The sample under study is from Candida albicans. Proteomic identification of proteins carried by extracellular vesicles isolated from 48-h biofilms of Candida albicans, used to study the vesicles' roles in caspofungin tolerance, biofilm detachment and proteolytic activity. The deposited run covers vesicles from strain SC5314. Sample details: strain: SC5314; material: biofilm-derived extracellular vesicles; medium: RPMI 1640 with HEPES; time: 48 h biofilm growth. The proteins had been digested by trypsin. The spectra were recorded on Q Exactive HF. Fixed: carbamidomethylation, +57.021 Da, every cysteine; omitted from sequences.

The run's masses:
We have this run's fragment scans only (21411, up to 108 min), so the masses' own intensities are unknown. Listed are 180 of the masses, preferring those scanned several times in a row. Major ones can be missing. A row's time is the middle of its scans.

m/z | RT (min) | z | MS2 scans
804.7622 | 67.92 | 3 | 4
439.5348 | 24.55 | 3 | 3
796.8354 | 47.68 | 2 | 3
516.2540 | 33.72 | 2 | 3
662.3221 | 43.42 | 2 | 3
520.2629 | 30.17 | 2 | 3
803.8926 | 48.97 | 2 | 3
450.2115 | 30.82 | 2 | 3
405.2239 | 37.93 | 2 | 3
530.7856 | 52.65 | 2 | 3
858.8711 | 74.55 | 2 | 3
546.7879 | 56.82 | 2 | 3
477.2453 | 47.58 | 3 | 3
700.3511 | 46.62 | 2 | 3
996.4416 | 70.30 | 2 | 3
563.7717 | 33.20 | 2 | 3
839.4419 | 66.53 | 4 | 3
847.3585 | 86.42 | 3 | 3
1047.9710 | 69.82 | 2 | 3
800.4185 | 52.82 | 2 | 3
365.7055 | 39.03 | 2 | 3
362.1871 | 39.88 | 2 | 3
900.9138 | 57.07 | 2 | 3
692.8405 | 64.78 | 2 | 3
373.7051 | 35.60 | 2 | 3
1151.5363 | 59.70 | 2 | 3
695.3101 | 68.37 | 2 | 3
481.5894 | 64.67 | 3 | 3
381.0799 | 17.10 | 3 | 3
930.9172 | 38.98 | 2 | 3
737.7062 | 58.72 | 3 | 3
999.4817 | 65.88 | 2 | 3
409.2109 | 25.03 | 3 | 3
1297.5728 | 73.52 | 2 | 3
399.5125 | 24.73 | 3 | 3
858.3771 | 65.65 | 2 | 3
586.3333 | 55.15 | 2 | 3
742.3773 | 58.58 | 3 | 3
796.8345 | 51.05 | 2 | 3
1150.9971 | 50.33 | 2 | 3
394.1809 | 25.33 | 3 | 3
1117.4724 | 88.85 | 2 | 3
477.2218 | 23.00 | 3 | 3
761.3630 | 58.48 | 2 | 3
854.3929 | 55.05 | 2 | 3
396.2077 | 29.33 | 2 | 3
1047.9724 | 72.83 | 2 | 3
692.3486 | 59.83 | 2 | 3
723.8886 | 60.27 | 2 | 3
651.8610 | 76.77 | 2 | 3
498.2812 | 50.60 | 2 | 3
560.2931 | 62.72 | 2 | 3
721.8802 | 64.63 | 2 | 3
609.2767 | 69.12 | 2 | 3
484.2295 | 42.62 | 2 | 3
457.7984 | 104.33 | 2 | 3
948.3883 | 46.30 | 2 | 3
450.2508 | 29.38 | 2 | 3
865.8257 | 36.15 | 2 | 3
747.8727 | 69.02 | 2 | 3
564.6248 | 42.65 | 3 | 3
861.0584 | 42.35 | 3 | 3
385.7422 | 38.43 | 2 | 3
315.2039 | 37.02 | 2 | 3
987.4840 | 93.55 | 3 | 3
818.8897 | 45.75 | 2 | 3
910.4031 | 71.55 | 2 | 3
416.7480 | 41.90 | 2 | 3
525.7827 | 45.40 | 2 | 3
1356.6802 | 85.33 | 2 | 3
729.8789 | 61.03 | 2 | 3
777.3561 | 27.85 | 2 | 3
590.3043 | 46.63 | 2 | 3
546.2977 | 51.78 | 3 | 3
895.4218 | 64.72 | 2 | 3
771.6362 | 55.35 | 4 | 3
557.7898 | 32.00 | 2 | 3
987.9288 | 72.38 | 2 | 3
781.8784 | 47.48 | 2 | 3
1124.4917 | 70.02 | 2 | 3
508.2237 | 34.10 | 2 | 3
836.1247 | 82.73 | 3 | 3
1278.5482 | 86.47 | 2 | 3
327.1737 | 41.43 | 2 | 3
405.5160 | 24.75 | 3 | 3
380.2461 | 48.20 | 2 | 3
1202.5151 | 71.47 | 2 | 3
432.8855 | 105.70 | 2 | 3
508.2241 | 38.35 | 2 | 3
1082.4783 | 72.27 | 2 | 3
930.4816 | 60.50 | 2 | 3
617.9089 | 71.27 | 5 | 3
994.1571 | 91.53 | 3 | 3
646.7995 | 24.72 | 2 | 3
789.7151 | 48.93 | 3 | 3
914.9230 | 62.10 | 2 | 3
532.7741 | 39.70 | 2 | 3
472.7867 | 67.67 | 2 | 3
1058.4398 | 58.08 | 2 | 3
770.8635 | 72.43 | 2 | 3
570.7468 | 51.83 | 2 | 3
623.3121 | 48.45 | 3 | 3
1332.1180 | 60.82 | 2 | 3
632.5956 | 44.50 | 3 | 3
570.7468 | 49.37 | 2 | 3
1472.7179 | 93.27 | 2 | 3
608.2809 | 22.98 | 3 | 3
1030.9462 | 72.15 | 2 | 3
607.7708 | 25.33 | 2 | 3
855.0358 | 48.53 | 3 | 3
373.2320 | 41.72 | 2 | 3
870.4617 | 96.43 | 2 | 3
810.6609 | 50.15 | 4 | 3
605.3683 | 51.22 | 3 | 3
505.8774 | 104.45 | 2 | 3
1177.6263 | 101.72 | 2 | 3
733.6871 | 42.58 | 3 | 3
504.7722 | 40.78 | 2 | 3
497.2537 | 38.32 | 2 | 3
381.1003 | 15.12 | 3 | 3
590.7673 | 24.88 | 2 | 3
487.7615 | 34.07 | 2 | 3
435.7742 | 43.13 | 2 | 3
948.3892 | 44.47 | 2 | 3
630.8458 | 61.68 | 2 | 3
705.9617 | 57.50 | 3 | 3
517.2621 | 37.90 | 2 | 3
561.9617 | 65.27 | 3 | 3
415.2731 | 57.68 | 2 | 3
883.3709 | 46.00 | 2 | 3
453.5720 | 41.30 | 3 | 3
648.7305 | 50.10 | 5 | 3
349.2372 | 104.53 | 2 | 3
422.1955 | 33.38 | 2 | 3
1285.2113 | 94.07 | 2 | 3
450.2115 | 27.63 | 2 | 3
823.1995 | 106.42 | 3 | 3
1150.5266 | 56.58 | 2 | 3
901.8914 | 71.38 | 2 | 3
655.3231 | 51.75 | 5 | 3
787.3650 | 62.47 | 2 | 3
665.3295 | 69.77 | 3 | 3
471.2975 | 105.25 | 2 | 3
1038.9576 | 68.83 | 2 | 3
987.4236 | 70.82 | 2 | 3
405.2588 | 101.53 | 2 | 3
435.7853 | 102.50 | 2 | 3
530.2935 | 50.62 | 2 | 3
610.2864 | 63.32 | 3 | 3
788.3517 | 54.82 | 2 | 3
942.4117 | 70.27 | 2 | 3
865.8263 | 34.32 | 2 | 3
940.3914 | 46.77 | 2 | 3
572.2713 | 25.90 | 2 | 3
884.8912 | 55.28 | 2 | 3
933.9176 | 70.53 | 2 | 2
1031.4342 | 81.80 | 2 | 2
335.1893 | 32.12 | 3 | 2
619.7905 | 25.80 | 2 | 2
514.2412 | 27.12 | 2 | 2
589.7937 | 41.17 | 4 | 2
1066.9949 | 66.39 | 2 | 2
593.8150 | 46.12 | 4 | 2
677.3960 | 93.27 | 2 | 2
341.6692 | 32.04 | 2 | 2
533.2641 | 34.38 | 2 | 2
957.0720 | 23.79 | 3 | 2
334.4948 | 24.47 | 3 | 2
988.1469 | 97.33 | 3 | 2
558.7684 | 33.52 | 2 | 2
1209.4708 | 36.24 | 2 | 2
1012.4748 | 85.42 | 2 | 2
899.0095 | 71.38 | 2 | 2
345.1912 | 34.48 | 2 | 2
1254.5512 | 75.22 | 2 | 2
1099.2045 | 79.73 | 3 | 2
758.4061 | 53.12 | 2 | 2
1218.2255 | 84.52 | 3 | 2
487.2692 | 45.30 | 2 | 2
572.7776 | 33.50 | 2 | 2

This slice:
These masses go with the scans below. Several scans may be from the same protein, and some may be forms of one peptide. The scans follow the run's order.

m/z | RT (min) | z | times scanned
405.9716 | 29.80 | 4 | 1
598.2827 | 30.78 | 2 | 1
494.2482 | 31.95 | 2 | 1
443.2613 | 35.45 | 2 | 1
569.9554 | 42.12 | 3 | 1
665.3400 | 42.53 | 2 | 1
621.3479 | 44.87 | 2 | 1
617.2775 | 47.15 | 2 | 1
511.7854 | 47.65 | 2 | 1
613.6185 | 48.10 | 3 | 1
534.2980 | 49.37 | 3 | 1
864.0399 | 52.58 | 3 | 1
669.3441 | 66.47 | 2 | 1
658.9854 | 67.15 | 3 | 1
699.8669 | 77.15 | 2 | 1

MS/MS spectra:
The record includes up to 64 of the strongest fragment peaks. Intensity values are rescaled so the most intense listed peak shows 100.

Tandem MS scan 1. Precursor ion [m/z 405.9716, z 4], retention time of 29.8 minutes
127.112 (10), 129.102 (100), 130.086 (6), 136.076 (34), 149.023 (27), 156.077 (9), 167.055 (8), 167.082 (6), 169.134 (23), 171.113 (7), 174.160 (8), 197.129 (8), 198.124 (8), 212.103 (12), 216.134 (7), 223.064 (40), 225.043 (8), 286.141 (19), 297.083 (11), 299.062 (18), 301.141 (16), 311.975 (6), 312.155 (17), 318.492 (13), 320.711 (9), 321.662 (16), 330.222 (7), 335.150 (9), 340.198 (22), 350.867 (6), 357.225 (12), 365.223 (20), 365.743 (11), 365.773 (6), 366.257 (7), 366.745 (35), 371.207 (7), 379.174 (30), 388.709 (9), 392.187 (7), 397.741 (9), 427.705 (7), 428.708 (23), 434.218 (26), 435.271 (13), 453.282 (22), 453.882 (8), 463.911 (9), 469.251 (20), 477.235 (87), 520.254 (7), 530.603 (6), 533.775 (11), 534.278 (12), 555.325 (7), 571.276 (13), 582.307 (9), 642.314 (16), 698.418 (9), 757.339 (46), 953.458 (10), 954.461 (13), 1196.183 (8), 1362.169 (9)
What it could be: {"SKPNKLPVDAHVCR": 0.99}
Annotation:
| m/z | ion |
|---|---|
| 335.150 | y_2 |
| 434.218 | y_3 |
| 571.276 | y_4 |
| 286.141 | y_4++ |
| 642.314 | y_5 |
| 321.662 | y_5++ |
| 757.339 | y_6 |
| 379.174 | y_6++ |
| 428.708 | y_7++ |
| 953.458 | y_8 |
| 477.235 | y_8++ |
| 318.492 | y_8+++ |
| 533.775 | y_9++ |
| 469.251 | y_12+++ |
| 216.134 | b_2 |
| 555.325 | b_5 |
| 350.867 | b_10+++ |
| 198.124 | b_2-H2O |
| 312.155 | int. PVD |
| 340.198 | int. KPN |
| 453.282 | int. PNKL |
| 520.254 | int. PVDAH |
| 534.278 | y_9++ iso1 |

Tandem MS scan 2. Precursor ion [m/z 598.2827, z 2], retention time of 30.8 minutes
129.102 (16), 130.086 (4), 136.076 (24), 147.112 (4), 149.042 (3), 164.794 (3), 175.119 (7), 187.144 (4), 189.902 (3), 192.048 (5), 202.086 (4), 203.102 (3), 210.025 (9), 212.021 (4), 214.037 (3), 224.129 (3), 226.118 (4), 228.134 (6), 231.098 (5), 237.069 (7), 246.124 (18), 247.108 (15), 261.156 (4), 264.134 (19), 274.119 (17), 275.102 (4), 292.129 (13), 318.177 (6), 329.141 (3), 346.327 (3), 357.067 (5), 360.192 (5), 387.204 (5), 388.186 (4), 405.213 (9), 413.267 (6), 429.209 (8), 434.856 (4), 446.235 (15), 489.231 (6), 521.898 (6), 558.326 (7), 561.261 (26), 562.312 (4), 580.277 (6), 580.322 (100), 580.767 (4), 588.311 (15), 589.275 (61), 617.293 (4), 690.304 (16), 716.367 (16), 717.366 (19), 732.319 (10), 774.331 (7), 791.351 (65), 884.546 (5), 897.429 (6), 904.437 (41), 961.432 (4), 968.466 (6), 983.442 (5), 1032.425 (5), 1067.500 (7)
What it could be: {"QYITEDQGNK": 0.99}
Annotation:
| m/z | ion |
|---|---|
| 147.112 | y_1 |
| 261.156 | y_2 |
| 318.177 | y_3 |
| 446.235 | y_4 |
| 561.261 | y_5 |
| 690.304 | y_6 |
| 791.351 | y_7 |
| 904.437 | y_8 |
| 1067.500 | y_9 |
| 292.129 | b_2 |
| 405.213 | b_3 |
| 129.102 | y_1-H2O |
| 130.086 | y_1-NH3 |
| 429.209 | y_4-NH3 |
| 774.331 | y_7-NH3 |
| 274.119 | b_2-H2O |
| 275.102 | b_2-NH3 |
| 387.204 | b_3-H2O |
| 388.186 | b_3-NH3 |
| 489.231 | b_4-NH3 |
| 617.293 | b_5-H2O |
| 732.319 | b_6-H2O |
| 1032.425 | b_9-NH3 |
| 264.134 | a_2 |
| 589.275 | prec-H2O++ |
| 203.102 | int. TE-CO |
| 231.098 | int. TE |
| 136.076 | Y immonium |

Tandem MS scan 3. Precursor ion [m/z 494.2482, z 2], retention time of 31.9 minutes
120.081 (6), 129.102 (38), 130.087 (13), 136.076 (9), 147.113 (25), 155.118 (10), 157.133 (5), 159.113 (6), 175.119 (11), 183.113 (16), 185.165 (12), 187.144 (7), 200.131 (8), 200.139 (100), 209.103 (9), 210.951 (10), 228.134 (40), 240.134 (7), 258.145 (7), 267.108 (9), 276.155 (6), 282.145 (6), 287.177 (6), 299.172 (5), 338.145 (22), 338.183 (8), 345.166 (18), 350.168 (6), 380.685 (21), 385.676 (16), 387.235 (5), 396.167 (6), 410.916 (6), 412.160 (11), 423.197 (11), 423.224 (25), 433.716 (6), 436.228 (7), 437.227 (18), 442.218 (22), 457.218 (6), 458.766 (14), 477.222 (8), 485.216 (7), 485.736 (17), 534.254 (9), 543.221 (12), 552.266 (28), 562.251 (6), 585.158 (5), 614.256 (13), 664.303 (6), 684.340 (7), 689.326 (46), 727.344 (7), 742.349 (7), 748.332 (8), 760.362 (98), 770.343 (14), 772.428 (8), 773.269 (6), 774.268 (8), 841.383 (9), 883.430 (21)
What it could be: {"NLAHEFEK": 0.99}
Annotation:
| m/z | ion |
|---|---|
| 147.113 | y_1 |
| 276.155 | y_2 |
| 423.224 | y_3 |
| 552.266 | y_4 |
| 689.326 | y_5 |
| 345.166 | y_5++ |
| 760.362 | y_6 |
| 380.685 | y_6++ |
| 437.227 | y_7++ |
| 228.134 | b_2 |
| 299.172 | b_3 |
| 436.228 | b_4 |
| 841.383 | b_7 |
| 129.102 | y_1-H2O |
| 130.087 | y_1-NH3 |
| 258.145 | y_2-H2O |
| 534.254 | y_4-H2O |
| 742.349 | y_6-H2O |
| 282.145 | b_3-NH3 |
| 200.139 | a_2 |
| 485.736 | prec-NH3++ |
| 209.103 | int. AH |
| 267.108 | int. HE |
| 338.145 | int. AHE |
| 485.216 | int. AHEF |
| 543.221 | int. HEFE |
| 120.081 | F immonium |

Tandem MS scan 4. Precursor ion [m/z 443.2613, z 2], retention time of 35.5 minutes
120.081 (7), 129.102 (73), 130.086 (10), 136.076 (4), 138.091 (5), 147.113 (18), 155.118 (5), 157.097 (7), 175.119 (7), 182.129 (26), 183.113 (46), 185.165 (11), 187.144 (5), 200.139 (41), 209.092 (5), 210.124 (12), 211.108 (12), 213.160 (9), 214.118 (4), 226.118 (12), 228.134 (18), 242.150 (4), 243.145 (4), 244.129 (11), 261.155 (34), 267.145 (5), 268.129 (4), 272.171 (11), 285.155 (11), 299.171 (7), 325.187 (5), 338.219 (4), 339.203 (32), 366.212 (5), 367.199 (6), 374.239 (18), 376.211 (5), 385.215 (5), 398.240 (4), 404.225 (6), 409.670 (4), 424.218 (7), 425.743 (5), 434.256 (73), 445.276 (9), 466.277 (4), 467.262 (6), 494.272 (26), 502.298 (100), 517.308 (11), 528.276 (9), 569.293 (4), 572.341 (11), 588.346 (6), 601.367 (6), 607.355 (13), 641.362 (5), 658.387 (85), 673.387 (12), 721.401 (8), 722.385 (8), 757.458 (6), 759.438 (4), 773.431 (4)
What it could be: {"QVGVGALNK": 0.99}
Annotation:
| m/z | ion |
|---|---|
| 147.113 | y_1 |
| 261.155 | y_2 |
| 374.239 | y_3 |
| 445.276 | y_4 |
| 502.298 | y_5 |
| 601.367 | y_6 |
| 658.387 | y_7 |
| 757.458 | y_8 |
| 228.134 | b_2 |
| 285.155 | b_3 |
| 129.102 | y_1-H2O |
| 130.086 | y_1-NH3 |
| 243.145 | y_2-H2O |
| 244.129 | y_2-NH3 |
| 641.362 | y_7-NH3 |
| 210.124 | b_2-H2O |
| 211.108 | b_2-NH3 |
| 267.145 | b_3-H2O |
| 268.129 | b_3-NH3 |
| 366.212 | b_4-H2O |
| 367.199 | b_4-NH3 |
| 424.218 | b_5-NH3 |
| 494.272 | b_6-H2O |
| 607.355 | b_7-H2O |
| 721.401 | b_8-H2O |
| 722.385 | b_8-NH3 |
| 200.139 | a_2 |
| 434.256 | prec-H2O++ |
| 157.097 | int. VG |
| 214.118 | int. GVG |
| 242.150 | int. GAL |
| 299.171 | int. ALN |

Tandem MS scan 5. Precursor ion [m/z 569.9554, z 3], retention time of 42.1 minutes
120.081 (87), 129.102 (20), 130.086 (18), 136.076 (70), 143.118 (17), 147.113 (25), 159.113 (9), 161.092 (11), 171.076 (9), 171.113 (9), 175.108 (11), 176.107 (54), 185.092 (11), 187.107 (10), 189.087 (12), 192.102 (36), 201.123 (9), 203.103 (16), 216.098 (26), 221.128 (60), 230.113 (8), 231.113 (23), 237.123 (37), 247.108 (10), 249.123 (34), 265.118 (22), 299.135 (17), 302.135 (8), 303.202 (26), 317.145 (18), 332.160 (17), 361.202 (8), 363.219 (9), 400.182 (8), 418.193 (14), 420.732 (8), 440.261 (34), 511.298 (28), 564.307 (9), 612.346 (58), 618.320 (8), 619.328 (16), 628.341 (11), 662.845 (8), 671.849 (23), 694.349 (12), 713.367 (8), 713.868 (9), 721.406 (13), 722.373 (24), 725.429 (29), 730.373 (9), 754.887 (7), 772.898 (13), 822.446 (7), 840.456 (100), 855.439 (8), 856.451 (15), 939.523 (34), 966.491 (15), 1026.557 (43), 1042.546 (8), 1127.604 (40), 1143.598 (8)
What it could be: {"YTTSQTSVDLTAHGVK": 0.75, "something else": 0.25}
Annotation:
| m/z | ion |
|---|---|
| 147.113 | y_1 |
| 303.202 | y_3 |
| 440.261 | y_4 |
| 511.298 | y_5 |
| 612.346 | y_6 |
| 725.429 | y_7 |
| 363.219 | y_7++ |
| 840.456 | y_8 |
| 420.732 | y_8++ |
| 939.523 | y_9 |
| 1026.557 | y_10 |
| 1127.604 | y_11 |
| 564.307 | y_11++ |
| 628.341 | y_12++ |
| 671.849 | y_13++ |
| 722.373 | y_14++ |
| 772.898 | y_15++ |
| 265.118 | b_2 |
| 129.102 | y_1-H2O |
| 130.086 | y_1-NH3 |
| 822.446 | y_8-H2O |
| 619.328 | y_12-H2O++ |
| 662.845 | y_13-H2O++ |
| 713.367 | y_14-H2O++ |
| 713.868 | y_14-NH3++ |
| 247.108 | b_2-H2O |
| 237.123 | a_2 |
| 159.113 | int. SV-CO |
| 161.092 | int. TS-CO |
| 171.076 | int. TS-H2O |
| 175.108 | int. TT-CO |
| 185.092 | int. TT-H2O |
| 187.107 | int. SV |
| 189.087 | int. TS |
| 203.103 | int. TT |
| 216.098 | int. SQ |
| 230.113 | int. QT |
| 299.135 | int. TSQ-H2O |
| 302.135 | int. SVD |
| 317.145 | int. TSQ |
| 418.193 | int. TTSQ |
| 136.076 | Y immonium |

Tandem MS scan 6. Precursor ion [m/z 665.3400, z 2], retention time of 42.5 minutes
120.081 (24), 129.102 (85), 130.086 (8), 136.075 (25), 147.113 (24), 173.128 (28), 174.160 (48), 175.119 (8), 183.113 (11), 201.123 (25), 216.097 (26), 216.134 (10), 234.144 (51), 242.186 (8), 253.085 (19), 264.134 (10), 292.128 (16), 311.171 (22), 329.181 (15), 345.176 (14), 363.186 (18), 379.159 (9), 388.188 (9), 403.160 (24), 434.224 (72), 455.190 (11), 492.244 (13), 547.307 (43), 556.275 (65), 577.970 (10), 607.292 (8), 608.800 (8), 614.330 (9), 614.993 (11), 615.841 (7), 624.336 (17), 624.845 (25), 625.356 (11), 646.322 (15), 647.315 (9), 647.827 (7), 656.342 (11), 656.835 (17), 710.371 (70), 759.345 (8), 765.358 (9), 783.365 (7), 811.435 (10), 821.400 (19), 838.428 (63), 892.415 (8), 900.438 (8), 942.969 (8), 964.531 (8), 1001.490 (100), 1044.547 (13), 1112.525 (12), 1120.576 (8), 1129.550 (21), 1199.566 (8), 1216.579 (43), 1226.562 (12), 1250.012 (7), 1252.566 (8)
What it could be: {"LSQYQYIAESK": 0.99}
Annotation:
| m/z | ion |
|---|---|
| 147.113 | y_1 |
| 234.144 | y_2 |
| 363.186 | y_3 |
| 434.224 | y_4 |
| 547.307 | y_5 |
| 710.371 | y_6 |
| 838.428 | y_7 |
| 1001.490 | y_8 |
| 1129.550 | y_9 |
| 1216.579 | y_10 |
| 608.800 | y_10++ |
| 201.123 | b_2 |
| 329.181 | b_3 |
| 492.244 | b_4 |
| 783.365 | b_6 |
| 129.102 | y_1-H2O |
| 130.086 | y_1-NH3 |
| 216.134 | y_2-H2O |
| 345.176 | y_3-H2O |
| 821.400 | y_7-NH3 |
| 1112.525 | y_9-NH3 |
| 556.275 | y_9-H2O++ |
| 183.113 | b_2-H2O |
| 311.171 | b_3-H2O |
| 765.358 | b_6-H2O |
| 173.128 | a_2 |
| 216.097 | int. SQ |
| 264.134 | int. QY-CO |
| 292.128 | int. QY |
| 379.159 | int. SQY |
| 455.190 | int. YQY |
| 136.075 | Y immonium |

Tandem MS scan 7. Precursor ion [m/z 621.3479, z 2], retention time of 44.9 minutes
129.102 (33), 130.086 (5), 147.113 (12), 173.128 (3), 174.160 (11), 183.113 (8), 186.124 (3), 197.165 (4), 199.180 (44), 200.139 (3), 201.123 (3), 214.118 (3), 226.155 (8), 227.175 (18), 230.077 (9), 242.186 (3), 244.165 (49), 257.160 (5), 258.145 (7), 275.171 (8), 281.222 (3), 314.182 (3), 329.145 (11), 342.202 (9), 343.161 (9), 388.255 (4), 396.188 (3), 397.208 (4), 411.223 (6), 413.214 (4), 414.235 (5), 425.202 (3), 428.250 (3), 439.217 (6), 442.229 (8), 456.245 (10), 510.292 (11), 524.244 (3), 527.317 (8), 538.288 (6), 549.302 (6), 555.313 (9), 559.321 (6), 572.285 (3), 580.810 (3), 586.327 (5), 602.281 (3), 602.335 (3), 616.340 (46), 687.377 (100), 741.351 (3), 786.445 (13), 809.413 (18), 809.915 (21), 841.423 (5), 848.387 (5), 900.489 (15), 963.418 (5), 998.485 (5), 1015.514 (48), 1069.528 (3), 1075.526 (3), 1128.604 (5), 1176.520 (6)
What it could be: {"LLDNVAGGNIQK": 0.99}
Annotation:
| m/z | ion |
|---|---|
| 147.113 | y_1 |
| 275.171 | y_2 |
| 388.255 | y_3 |
| 559.321 | y_5 |
| 616.340 | y_6 |
| 687.377 | y_7 |
| 786.445 | y_8 |
| 900.489 | y_9 |
| 1015.514 | y_10 |
| 1128.604 | y_11 |
| 227.175 | b_2 |
| 342.202 | b_3 |
| 456.245 | b_4 |
| 555.313 | b_5 |
| 129.102 | y_1-H2O |
| 130.086 | y_1-NH3 |
| 257.160 | y_2-H2O |
| 258.145 | y_2-NH3 |
| 998.485 | y_10-NH3 |
| 439.217 | b_4-NH3 |
| 538.288 | b_5-NH3 |
| 199.180 | a_2 |
| 428.250 | a_4 |
| 527.317 | a_5 |
| 186.124 | int. NV-CO |
| 214.118 | int. NV |
| 230.077 | int. DN |
| 329.145 | int. DNV |
| 343.161 | int. LDN |
| 413.214 | int. GNIQ |
| 442.229 | int. LDNV |

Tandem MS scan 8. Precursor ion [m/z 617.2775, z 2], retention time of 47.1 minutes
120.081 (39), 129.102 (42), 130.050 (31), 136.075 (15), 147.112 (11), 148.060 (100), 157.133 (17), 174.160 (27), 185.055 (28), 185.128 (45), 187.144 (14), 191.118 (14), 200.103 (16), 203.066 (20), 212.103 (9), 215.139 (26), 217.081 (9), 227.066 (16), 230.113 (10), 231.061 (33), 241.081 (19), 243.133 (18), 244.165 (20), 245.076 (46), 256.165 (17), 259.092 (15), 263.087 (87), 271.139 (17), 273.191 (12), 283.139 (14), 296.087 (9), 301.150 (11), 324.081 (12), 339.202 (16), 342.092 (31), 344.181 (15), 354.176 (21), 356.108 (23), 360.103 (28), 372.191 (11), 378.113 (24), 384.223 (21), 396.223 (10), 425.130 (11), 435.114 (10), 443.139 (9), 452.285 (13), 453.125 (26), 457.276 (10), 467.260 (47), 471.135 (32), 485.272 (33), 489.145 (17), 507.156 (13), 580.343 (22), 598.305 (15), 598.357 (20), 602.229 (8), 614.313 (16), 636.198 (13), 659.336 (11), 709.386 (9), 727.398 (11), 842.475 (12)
What it could be: {"IAAQTLEEDDE": 0.99}
Annotation:
| m/z | ion |
|---|---|
| 148.060 | y_1 |
| 263.087 | y_2 |
| 378.113 | y_3 |
| 507.156 | y_4 |
| 636.198 | y_5 |
| 185.128 | b_2 |
| 256.165 | b_3 |
| 384.223 | b_4 |
| 485.272 | b_5 |
| 598.357 | b_6 |
| 727.398 | b_7 |
| 130.050 | y_1-H2O |
| 245.076 | y_2-H2O |
| 360.103 | y_3-H2O |
| 489.145 | y_4-H2O |
| 467.260 | b_5-H2O |
| 580.343 | b_6-H2O |
| 709.386 | b_7-H2O |
| 157.133 | a_2 |
| 457.276 | a_5 |
| 187.144 | int. TL-CO |
| 200.103 | int. AQ |
| 203.066 | int. DD-CO |
| 212.103 | int. QT-H2O |
| 215.139 | int. TL |
| 230.113 | int. QT |
| 231.061 | int. DD |
| 241.081 | int. EE-H2O |
| 243.133 | int. LE |
| 259.092 | int. EE |
| 271.139 | int. AAQ |
| 283.139 | int. AQT-H2O |
| 301.150 | int. AQT |
| 344.181 | int. TLE |

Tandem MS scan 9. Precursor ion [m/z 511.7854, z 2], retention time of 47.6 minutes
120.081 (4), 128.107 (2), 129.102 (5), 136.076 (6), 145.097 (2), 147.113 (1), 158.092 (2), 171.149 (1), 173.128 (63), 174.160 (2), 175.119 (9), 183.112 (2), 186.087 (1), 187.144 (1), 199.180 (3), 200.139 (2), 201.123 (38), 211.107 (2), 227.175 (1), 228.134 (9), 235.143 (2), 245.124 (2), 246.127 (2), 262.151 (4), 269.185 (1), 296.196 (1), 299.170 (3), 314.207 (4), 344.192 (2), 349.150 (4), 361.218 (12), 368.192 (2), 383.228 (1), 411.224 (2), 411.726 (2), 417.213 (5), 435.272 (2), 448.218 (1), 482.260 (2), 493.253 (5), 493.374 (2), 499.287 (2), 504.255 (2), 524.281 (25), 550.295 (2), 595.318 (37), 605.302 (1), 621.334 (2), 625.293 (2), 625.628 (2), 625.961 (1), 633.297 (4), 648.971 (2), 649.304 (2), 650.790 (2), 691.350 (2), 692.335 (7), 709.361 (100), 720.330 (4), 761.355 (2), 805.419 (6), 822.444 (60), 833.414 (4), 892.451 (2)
What it could be: {"SLINAYVSR": 0.99}
Annotation:
| m/z | ion |
|---|---|
| 175.119 | y_1 |
| 262.151 | y_2 |
| 361.218 | y_3 |
| 524.281 | y_4 |
| 595.318 | y_5 |
| 709.361 | y_6 |
| 822.444 | y_7 |
| 411.726 | y_7++ |
| 201.123 | b_2 |
| 314.207 | b_3 |
| 499.287 | b_5 |
| 158.092 | y_1-NH3 |
| 245.124 | y_2-NH3 |
| 344.192 | y_3-NH3 |
| 691.350 | y_6-H2O |
| 692.335 | y_6-NH3 |
| 805.419 | y_7-NH3 |
| 183.112 | b_2-H2O |
| 296.196 | b_3-H2O |
| 411.224 | b_4-NH3 |
| 482.260 | b_5-NH3 |
| 173.128 | a_2 |
| 186.087 | int. NA |
| 199.180 | int. LI-CO |
| 200.139 | int. IN-CO |
| 227.175 | int. LI |
| 228.134 | int. IN |
| 299.170 | int. INA |
| 349.150 | int. NAY |
| 448.218 | int. NAYV |
| 136.076 | Y immonium |

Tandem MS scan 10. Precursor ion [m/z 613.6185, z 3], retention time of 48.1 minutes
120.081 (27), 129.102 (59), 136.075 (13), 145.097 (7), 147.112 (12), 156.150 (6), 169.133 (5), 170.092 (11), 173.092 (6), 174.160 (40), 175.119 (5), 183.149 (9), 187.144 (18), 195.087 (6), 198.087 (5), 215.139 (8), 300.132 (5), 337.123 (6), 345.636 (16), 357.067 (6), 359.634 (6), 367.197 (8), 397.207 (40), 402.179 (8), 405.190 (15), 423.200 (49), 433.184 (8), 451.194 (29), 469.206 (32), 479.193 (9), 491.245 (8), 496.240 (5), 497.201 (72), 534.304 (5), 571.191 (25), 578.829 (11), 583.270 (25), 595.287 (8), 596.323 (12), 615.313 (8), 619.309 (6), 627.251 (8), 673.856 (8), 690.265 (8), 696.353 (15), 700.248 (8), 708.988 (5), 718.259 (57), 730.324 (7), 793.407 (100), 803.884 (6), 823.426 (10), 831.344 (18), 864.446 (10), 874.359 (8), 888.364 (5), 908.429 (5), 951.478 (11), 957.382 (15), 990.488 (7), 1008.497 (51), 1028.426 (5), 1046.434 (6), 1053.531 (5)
What it could be: {"GHTDCFIGSAPLSEGYK": 0.99}
Annotation:
| m/z | ion |
|---|---|
| 147.112 | y_1 |
| 367.197 | y_3 |
| 496.240 | y_4 |
| 583.270 | y_5 |
| 696.353 | y_6 |
| 793.407 | y_7 |
| 397.207 | y_7++ |
| 864.446 | y_8 |
| 951.478 | y_9 |
| 1008.497 | y_10 |
| 195.087 | b_2 |
| 571.191 | b_5 |
| 718.259 | b_6 |
| 359.634 | b_6++ |
| 831.344 | b_7 |
| 888.364 | b_8 |
| 1046.434 | b_10 |
| 129.102 | y_1-H2O |
| 990.488 | y_10-H2O |
| 700.248 | b_6-H2O |
| 957.382 | b_9-H2O |
| 479.193 | b_9-H2O++ |
| 1028.426 | b_10-H2O |
| 690.265 | a_6 |
| 120.081 | F immonium |
| 136.075 | Y immonium |

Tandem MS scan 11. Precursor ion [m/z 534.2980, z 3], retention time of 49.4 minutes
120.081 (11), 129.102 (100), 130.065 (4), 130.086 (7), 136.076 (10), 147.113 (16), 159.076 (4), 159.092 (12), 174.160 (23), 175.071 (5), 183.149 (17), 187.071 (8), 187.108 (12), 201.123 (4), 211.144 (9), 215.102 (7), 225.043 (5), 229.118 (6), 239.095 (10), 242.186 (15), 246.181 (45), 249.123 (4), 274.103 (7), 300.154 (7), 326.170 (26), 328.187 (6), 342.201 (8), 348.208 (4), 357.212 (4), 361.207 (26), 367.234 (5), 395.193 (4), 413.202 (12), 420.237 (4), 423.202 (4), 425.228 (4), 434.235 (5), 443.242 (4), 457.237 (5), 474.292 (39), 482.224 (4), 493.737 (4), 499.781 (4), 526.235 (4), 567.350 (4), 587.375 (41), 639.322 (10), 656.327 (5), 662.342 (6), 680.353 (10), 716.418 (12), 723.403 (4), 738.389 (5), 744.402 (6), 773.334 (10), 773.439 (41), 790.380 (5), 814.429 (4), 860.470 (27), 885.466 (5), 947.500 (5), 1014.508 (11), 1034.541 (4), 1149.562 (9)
What it could be: {"IKPLDSSSGEIIDVK": 0.99}
Annotation:
| m/z | ion |
|---|---|
| 147.113 | y_1 |
| 246.181 | y_2 |
| 361.207 | y_3 |
| 474.292 | y_4 |
| 587.375 | y_5 |
| 716.418 | y_6 |
| 773.439 | y_7 |
| 860.470 | y_8 |
| 947.500 | y_9 |
| 1034.541 | y_10 |
| 1149.562 | y_11 |
| 680.353 | y_13++ |
| 744.402 | y_14++ |
| 242.186 | b_2 |
| 567.350 | b_5 |
| 885.466 | b_9 |
| 443.242 | b_9++ |
| 1014.508 | b_10 |
| 129.102 | y_1-H2O |
| 130.086 | y_1-NH3 |
| 723.403 | b_7-H2O |
| 434.235 | b_9-H2O++ |
| 159.076 | int. GE-CO |
| 175.071 | int. SS |
| 183.149 | int. PL-CO |
| 187.071 | int. GE |
| 187.108 | int. DV-CO |
| 201.123 | int. LD-CO |
| 211.144 | int. PL |
| 215.102 | int. DV |
| 229.118 | int. LD |
| 274.103 | int. SGE |
| 300.154 | int. GEI |
| 326.170 | int. PLD |
| 328.187 | int. IDV |
| 342.201 | int. IID |
| 413.202 | int. PLDS |

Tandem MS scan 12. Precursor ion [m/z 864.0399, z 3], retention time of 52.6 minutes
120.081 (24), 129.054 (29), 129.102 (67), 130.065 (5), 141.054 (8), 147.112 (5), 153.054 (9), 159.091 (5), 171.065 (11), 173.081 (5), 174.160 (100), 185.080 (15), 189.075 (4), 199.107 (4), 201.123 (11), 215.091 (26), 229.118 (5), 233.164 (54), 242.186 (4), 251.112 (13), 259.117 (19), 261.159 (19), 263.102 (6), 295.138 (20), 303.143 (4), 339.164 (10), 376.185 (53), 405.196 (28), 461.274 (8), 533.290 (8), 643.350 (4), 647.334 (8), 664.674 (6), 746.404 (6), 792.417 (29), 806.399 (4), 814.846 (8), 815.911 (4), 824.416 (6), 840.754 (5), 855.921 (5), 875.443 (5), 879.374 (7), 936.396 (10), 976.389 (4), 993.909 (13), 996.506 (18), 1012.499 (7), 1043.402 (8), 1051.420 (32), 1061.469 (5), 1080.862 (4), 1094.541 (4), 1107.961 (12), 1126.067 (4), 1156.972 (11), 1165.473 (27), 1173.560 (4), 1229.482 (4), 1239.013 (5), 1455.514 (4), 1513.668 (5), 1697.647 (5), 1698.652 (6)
What it could be: {"LFDIDDNEDEDEQHEVNKPTTS": 0.99}
Annotation:
| m/z | ion |
|---|---|
| 405.196 | y_4 |
| 533.290 | y_5 |
| 647.334 | y_6 |
| 746.404 | y_7 |
| 875.443 | y_8 |
| 1012.499 | y_9 |
| 1513.668 | y_13 |
| 814.846 | y_14++ |
| 879.374 | y_15++ |
| 936.396 | y_16++ |
| 993.909 | y_17++ |
| 1051.420 | y_18++ |
| 1107.961 | y_19++ |
| 1165.473 | y_20++ |
| 1239.013 | y_21++ |
| 261.159 | b_2 |
| 376.185 | b_3 |
| 1156.972 | y_20-NH3++ |
| 1697.647 | b_14-H2O |
| 233.164 | a_2 |
| 199.107 | int. PT |
| 201.123 | int. DI-CO |
| 229.118 | int. DI |
| 263.102 | int. FD |
| 120.081 | F immonium |
| 1698.652 | b_14-H2O iso1 |

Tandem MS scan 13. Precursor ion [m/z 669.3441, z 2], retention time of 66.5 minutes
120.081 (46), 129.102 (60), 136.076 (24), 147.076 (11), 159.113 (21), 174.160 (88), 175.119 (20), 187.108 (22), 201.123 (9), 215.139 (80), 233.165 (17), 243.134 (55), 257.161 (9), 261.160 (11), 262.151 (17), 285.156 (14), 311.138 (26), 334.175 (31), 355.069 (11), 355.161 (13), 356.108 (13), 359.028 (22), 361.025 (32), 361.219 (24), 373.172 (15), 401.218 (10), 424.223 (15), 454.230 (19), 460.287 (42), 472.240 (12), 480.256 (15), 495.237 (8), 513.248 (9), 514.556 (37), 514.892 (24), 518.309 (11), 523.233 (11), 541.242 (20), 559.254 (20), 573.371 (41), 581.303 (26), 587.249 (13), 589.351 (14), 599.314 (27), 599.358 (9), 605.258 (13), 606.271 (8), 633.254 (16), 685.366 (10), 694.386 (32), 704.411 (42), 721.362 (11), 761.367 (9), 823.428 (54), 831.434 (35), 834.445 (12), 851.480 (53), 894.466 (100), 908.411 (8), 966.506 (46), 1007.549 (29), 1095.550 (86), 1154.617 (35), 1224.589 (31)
What it could be: {"IEEDFMIVVSR": 0.99}
Annotation:
| m/z | ion |
|---|---|
| 175.119 | y_1 |
| 262.151 | y_2 |
| 361.219 | y_3 |
| 460.287 | y_4 |
| 573.371 | y_5 |
| 704.411 | y_6 |
| 851.480 | y_7 |
| 966.506 | y_8 |
| 1095.550 | y_9 |
| 1224.589 | y_10 |
| 243.134 | b_2 |
| 215.139 | a_2 |
| 120.081 | F immonium |

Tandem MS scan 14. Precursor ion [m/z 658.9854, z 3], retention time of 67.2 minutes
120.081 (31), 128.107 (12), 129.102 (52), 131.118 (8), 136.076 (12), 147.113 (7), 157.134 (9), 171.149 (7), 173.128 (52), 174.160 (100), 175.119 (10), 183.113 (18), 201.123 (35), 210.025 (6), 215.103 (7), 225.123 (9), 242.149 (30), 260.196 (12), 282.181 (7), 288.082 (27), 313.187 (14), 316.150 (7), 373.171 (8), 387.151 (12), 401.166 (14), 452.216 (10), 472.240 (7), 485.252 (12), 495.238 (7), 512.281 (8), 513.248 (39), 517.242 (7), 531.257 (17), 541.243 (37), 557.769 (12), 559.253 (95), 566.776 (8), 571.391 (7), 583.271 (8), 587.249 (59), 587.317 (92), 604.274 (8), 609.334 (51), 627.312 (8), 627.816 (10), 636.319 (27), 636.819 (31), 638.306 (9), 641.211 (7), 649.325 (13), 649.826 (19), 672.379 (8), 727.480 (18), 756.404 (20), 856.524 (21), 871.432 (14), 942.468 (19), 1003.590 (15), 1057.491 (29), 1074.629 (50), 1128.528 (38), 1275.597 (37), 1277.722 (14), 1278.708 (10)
What it could be: {"VTVDGDIFADADFPHDLK": 0.99}
Annotation:
| m/z | ion |
|---|---|
| 147.113 | y_1 |
| 260.196 | y_2 |
| 512.281 | y_4 |
| 609.334 | y_5 |
| 756.404 | y_6 |
| 871.432 | y_7 |
| 942.468 | y_8 |
| 1057.491 | y_9 |
| 1128.528 | y_10 |
| 1275.597 | y_11 |
| 638.306 | y_11++ |
| 201.123 | b_2 |
| 472.240 | b_5 |
| 129.102 | y_1-H2O |
| 183.113 | b_2-H2O |
| 282.181 | b_3-H2O |
| 173.128 | a_2 |
| 288.082 | int. DGD |
| 316.150 | int. TVD |
| 373.171 | int. TVDG |
| 387.151 | int. VDGD |
| 401.166 | int. DGDI |
| 120.081 | F immonium |
Further peaks fit a co-eluting peptide: LQAFEGVVIAIR (2+), giving y_1 175.119, b_2 242.149, b_3 313.187, y_5 571.391, y_7 727.480, y_8 856.524, y_9 1003.590, y_10 1074.629

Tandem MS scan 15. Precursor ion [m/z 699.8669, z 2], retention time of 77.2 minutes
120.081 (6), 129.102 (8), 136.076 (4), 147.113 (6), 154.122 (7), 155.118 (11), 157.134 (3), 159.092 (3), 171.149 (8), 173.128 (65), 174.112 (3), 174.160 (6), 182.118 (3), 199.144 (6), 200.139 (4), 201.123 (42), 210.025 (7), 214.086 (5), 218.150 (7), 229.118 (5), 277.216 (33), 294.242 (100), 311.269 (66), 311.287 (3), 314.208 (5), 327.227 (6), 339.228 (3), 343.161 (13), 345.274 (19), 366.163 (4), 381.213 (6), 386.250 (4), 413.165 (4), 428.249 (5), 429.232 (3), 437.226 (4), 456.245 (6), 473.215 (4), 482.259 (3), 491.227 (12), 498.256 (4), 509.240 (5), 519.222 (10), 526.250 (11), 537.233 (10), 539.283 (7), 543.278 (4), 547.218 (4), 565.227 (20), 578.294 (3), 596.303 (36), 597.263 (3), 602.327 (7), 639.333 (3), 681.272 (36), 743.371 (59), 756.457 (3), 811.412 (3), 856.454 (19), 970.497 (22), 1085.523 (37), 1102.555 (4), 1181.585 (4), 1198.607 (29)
What it could be: {"SLLDNLFGGTYAK": 0.99}
Annotation:
| m/z | ion |
|---|---|
| 147.113 | y_1 |
| 218.150 | y_2 |
| 381.213 | y_3 |
| 482.259 | y_4 |
| 539.283 | y_5 |
| 596.303 | y_6 |
| 743.371 | y_7 |
| 856.454 | y_8 |
| 970.497 | y_9 |
| 1085.523 | y_10 |
| 1198.607 | y_11 |
| 201.123 | b_2 |
| 314.208 | b_3 |
| 429.232 | b_4 |
| 543.278 | b_5 |
| 1181.585 | b_11 |
| 129.102 | y_1-H2O |
| 200.139 | y_2-H2O |
| 578.294 | y_6-H2O |
| 526.250 | b_5-NH3 |
| 639.333 | b_6-NH3 |
| 173.128 | a_2 |
| 229.118 | int. LD |
| 343.161 | int. LDN |
| 456.245 | int. LLDN |
| 120.081 | F immonium |
| 136.076 | Y immonium |

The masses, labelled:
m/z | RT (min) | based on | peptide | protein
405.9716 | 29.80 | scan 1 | SKPNKLPVDAHVCR | Putative integral membrane protein (A0A8H6F4V8)
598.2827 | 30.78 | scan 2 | QYITEDQGNK | Putative integral membrane protein (A0A8H6F4V8)
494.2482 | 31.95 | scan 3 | NLAHEFEK | Putative integral membrane protein (A0A8H6F4V8)
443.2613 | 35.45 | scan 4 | QVGVGALNK | RPS19A
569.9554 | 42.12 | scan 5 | YTTSQTSVDLTAHGVK (uncertain) | -
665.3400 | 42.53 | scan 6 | LSQYQYIAESK | Putative integral membrane protein (A0A8H6F4V8)
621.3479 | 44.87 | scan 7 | LLDNVAGGNIQK | Putative integral membrane protein (A0A8H6F4V8)
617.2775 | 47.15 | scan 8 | IAAQTLEEDDE | RPS19A
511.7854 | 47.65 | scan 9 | SLINAYVSR | Putative integral membrane protein (A0A8H6F4V8)
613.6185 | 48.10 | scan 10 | GHTDCFIGSAPLSEGYK | Putative integral membrane protein (A0A8H6F4V8)
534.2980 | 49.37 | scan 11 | IKPLDSSSGEIIDVK | Putative integral membrane protein (A0A8H6F4V8)
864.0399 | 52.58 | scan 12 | LFDIDDNEDEDEQHEVNKPTTS | Putative integral membrane protein (A0A8H6F4V8)
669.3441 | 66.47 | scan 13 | IEEDFMIVVSR | Putative integral membrane protein (A0A8H6F4V8)
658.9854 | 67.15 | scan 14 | VTVDGDIFADADFPHDLK | Putative integral membrane protein (A0A8H6F4V8)
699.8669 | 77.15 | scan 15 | SLLDNLFGGTYAK | Putative integral membrane protein (A0A8H6F4V8)

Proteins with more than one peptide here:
- Scans 1, 2, 3, 6, 7, 9, 10, 11, 12, 13, 14 and 15: 12 peptides of Putative integral membrane protein (FOB64_003303, A0A8H6F4V8). These scans cover residues 98-107, 166-179, 228-253, 261-269, 328-339, 364-376, 440-447, 725-735, 947-964, 1280-1296 and 1565-1586 of its 1586 residues.
- Scans 4 and 8: 2 peptides of Small ribosomal subunit protein eS19 (RPS19A, A0A1D8PK61). These scans cover residues 70-78 and 135-145 of its 145 residues.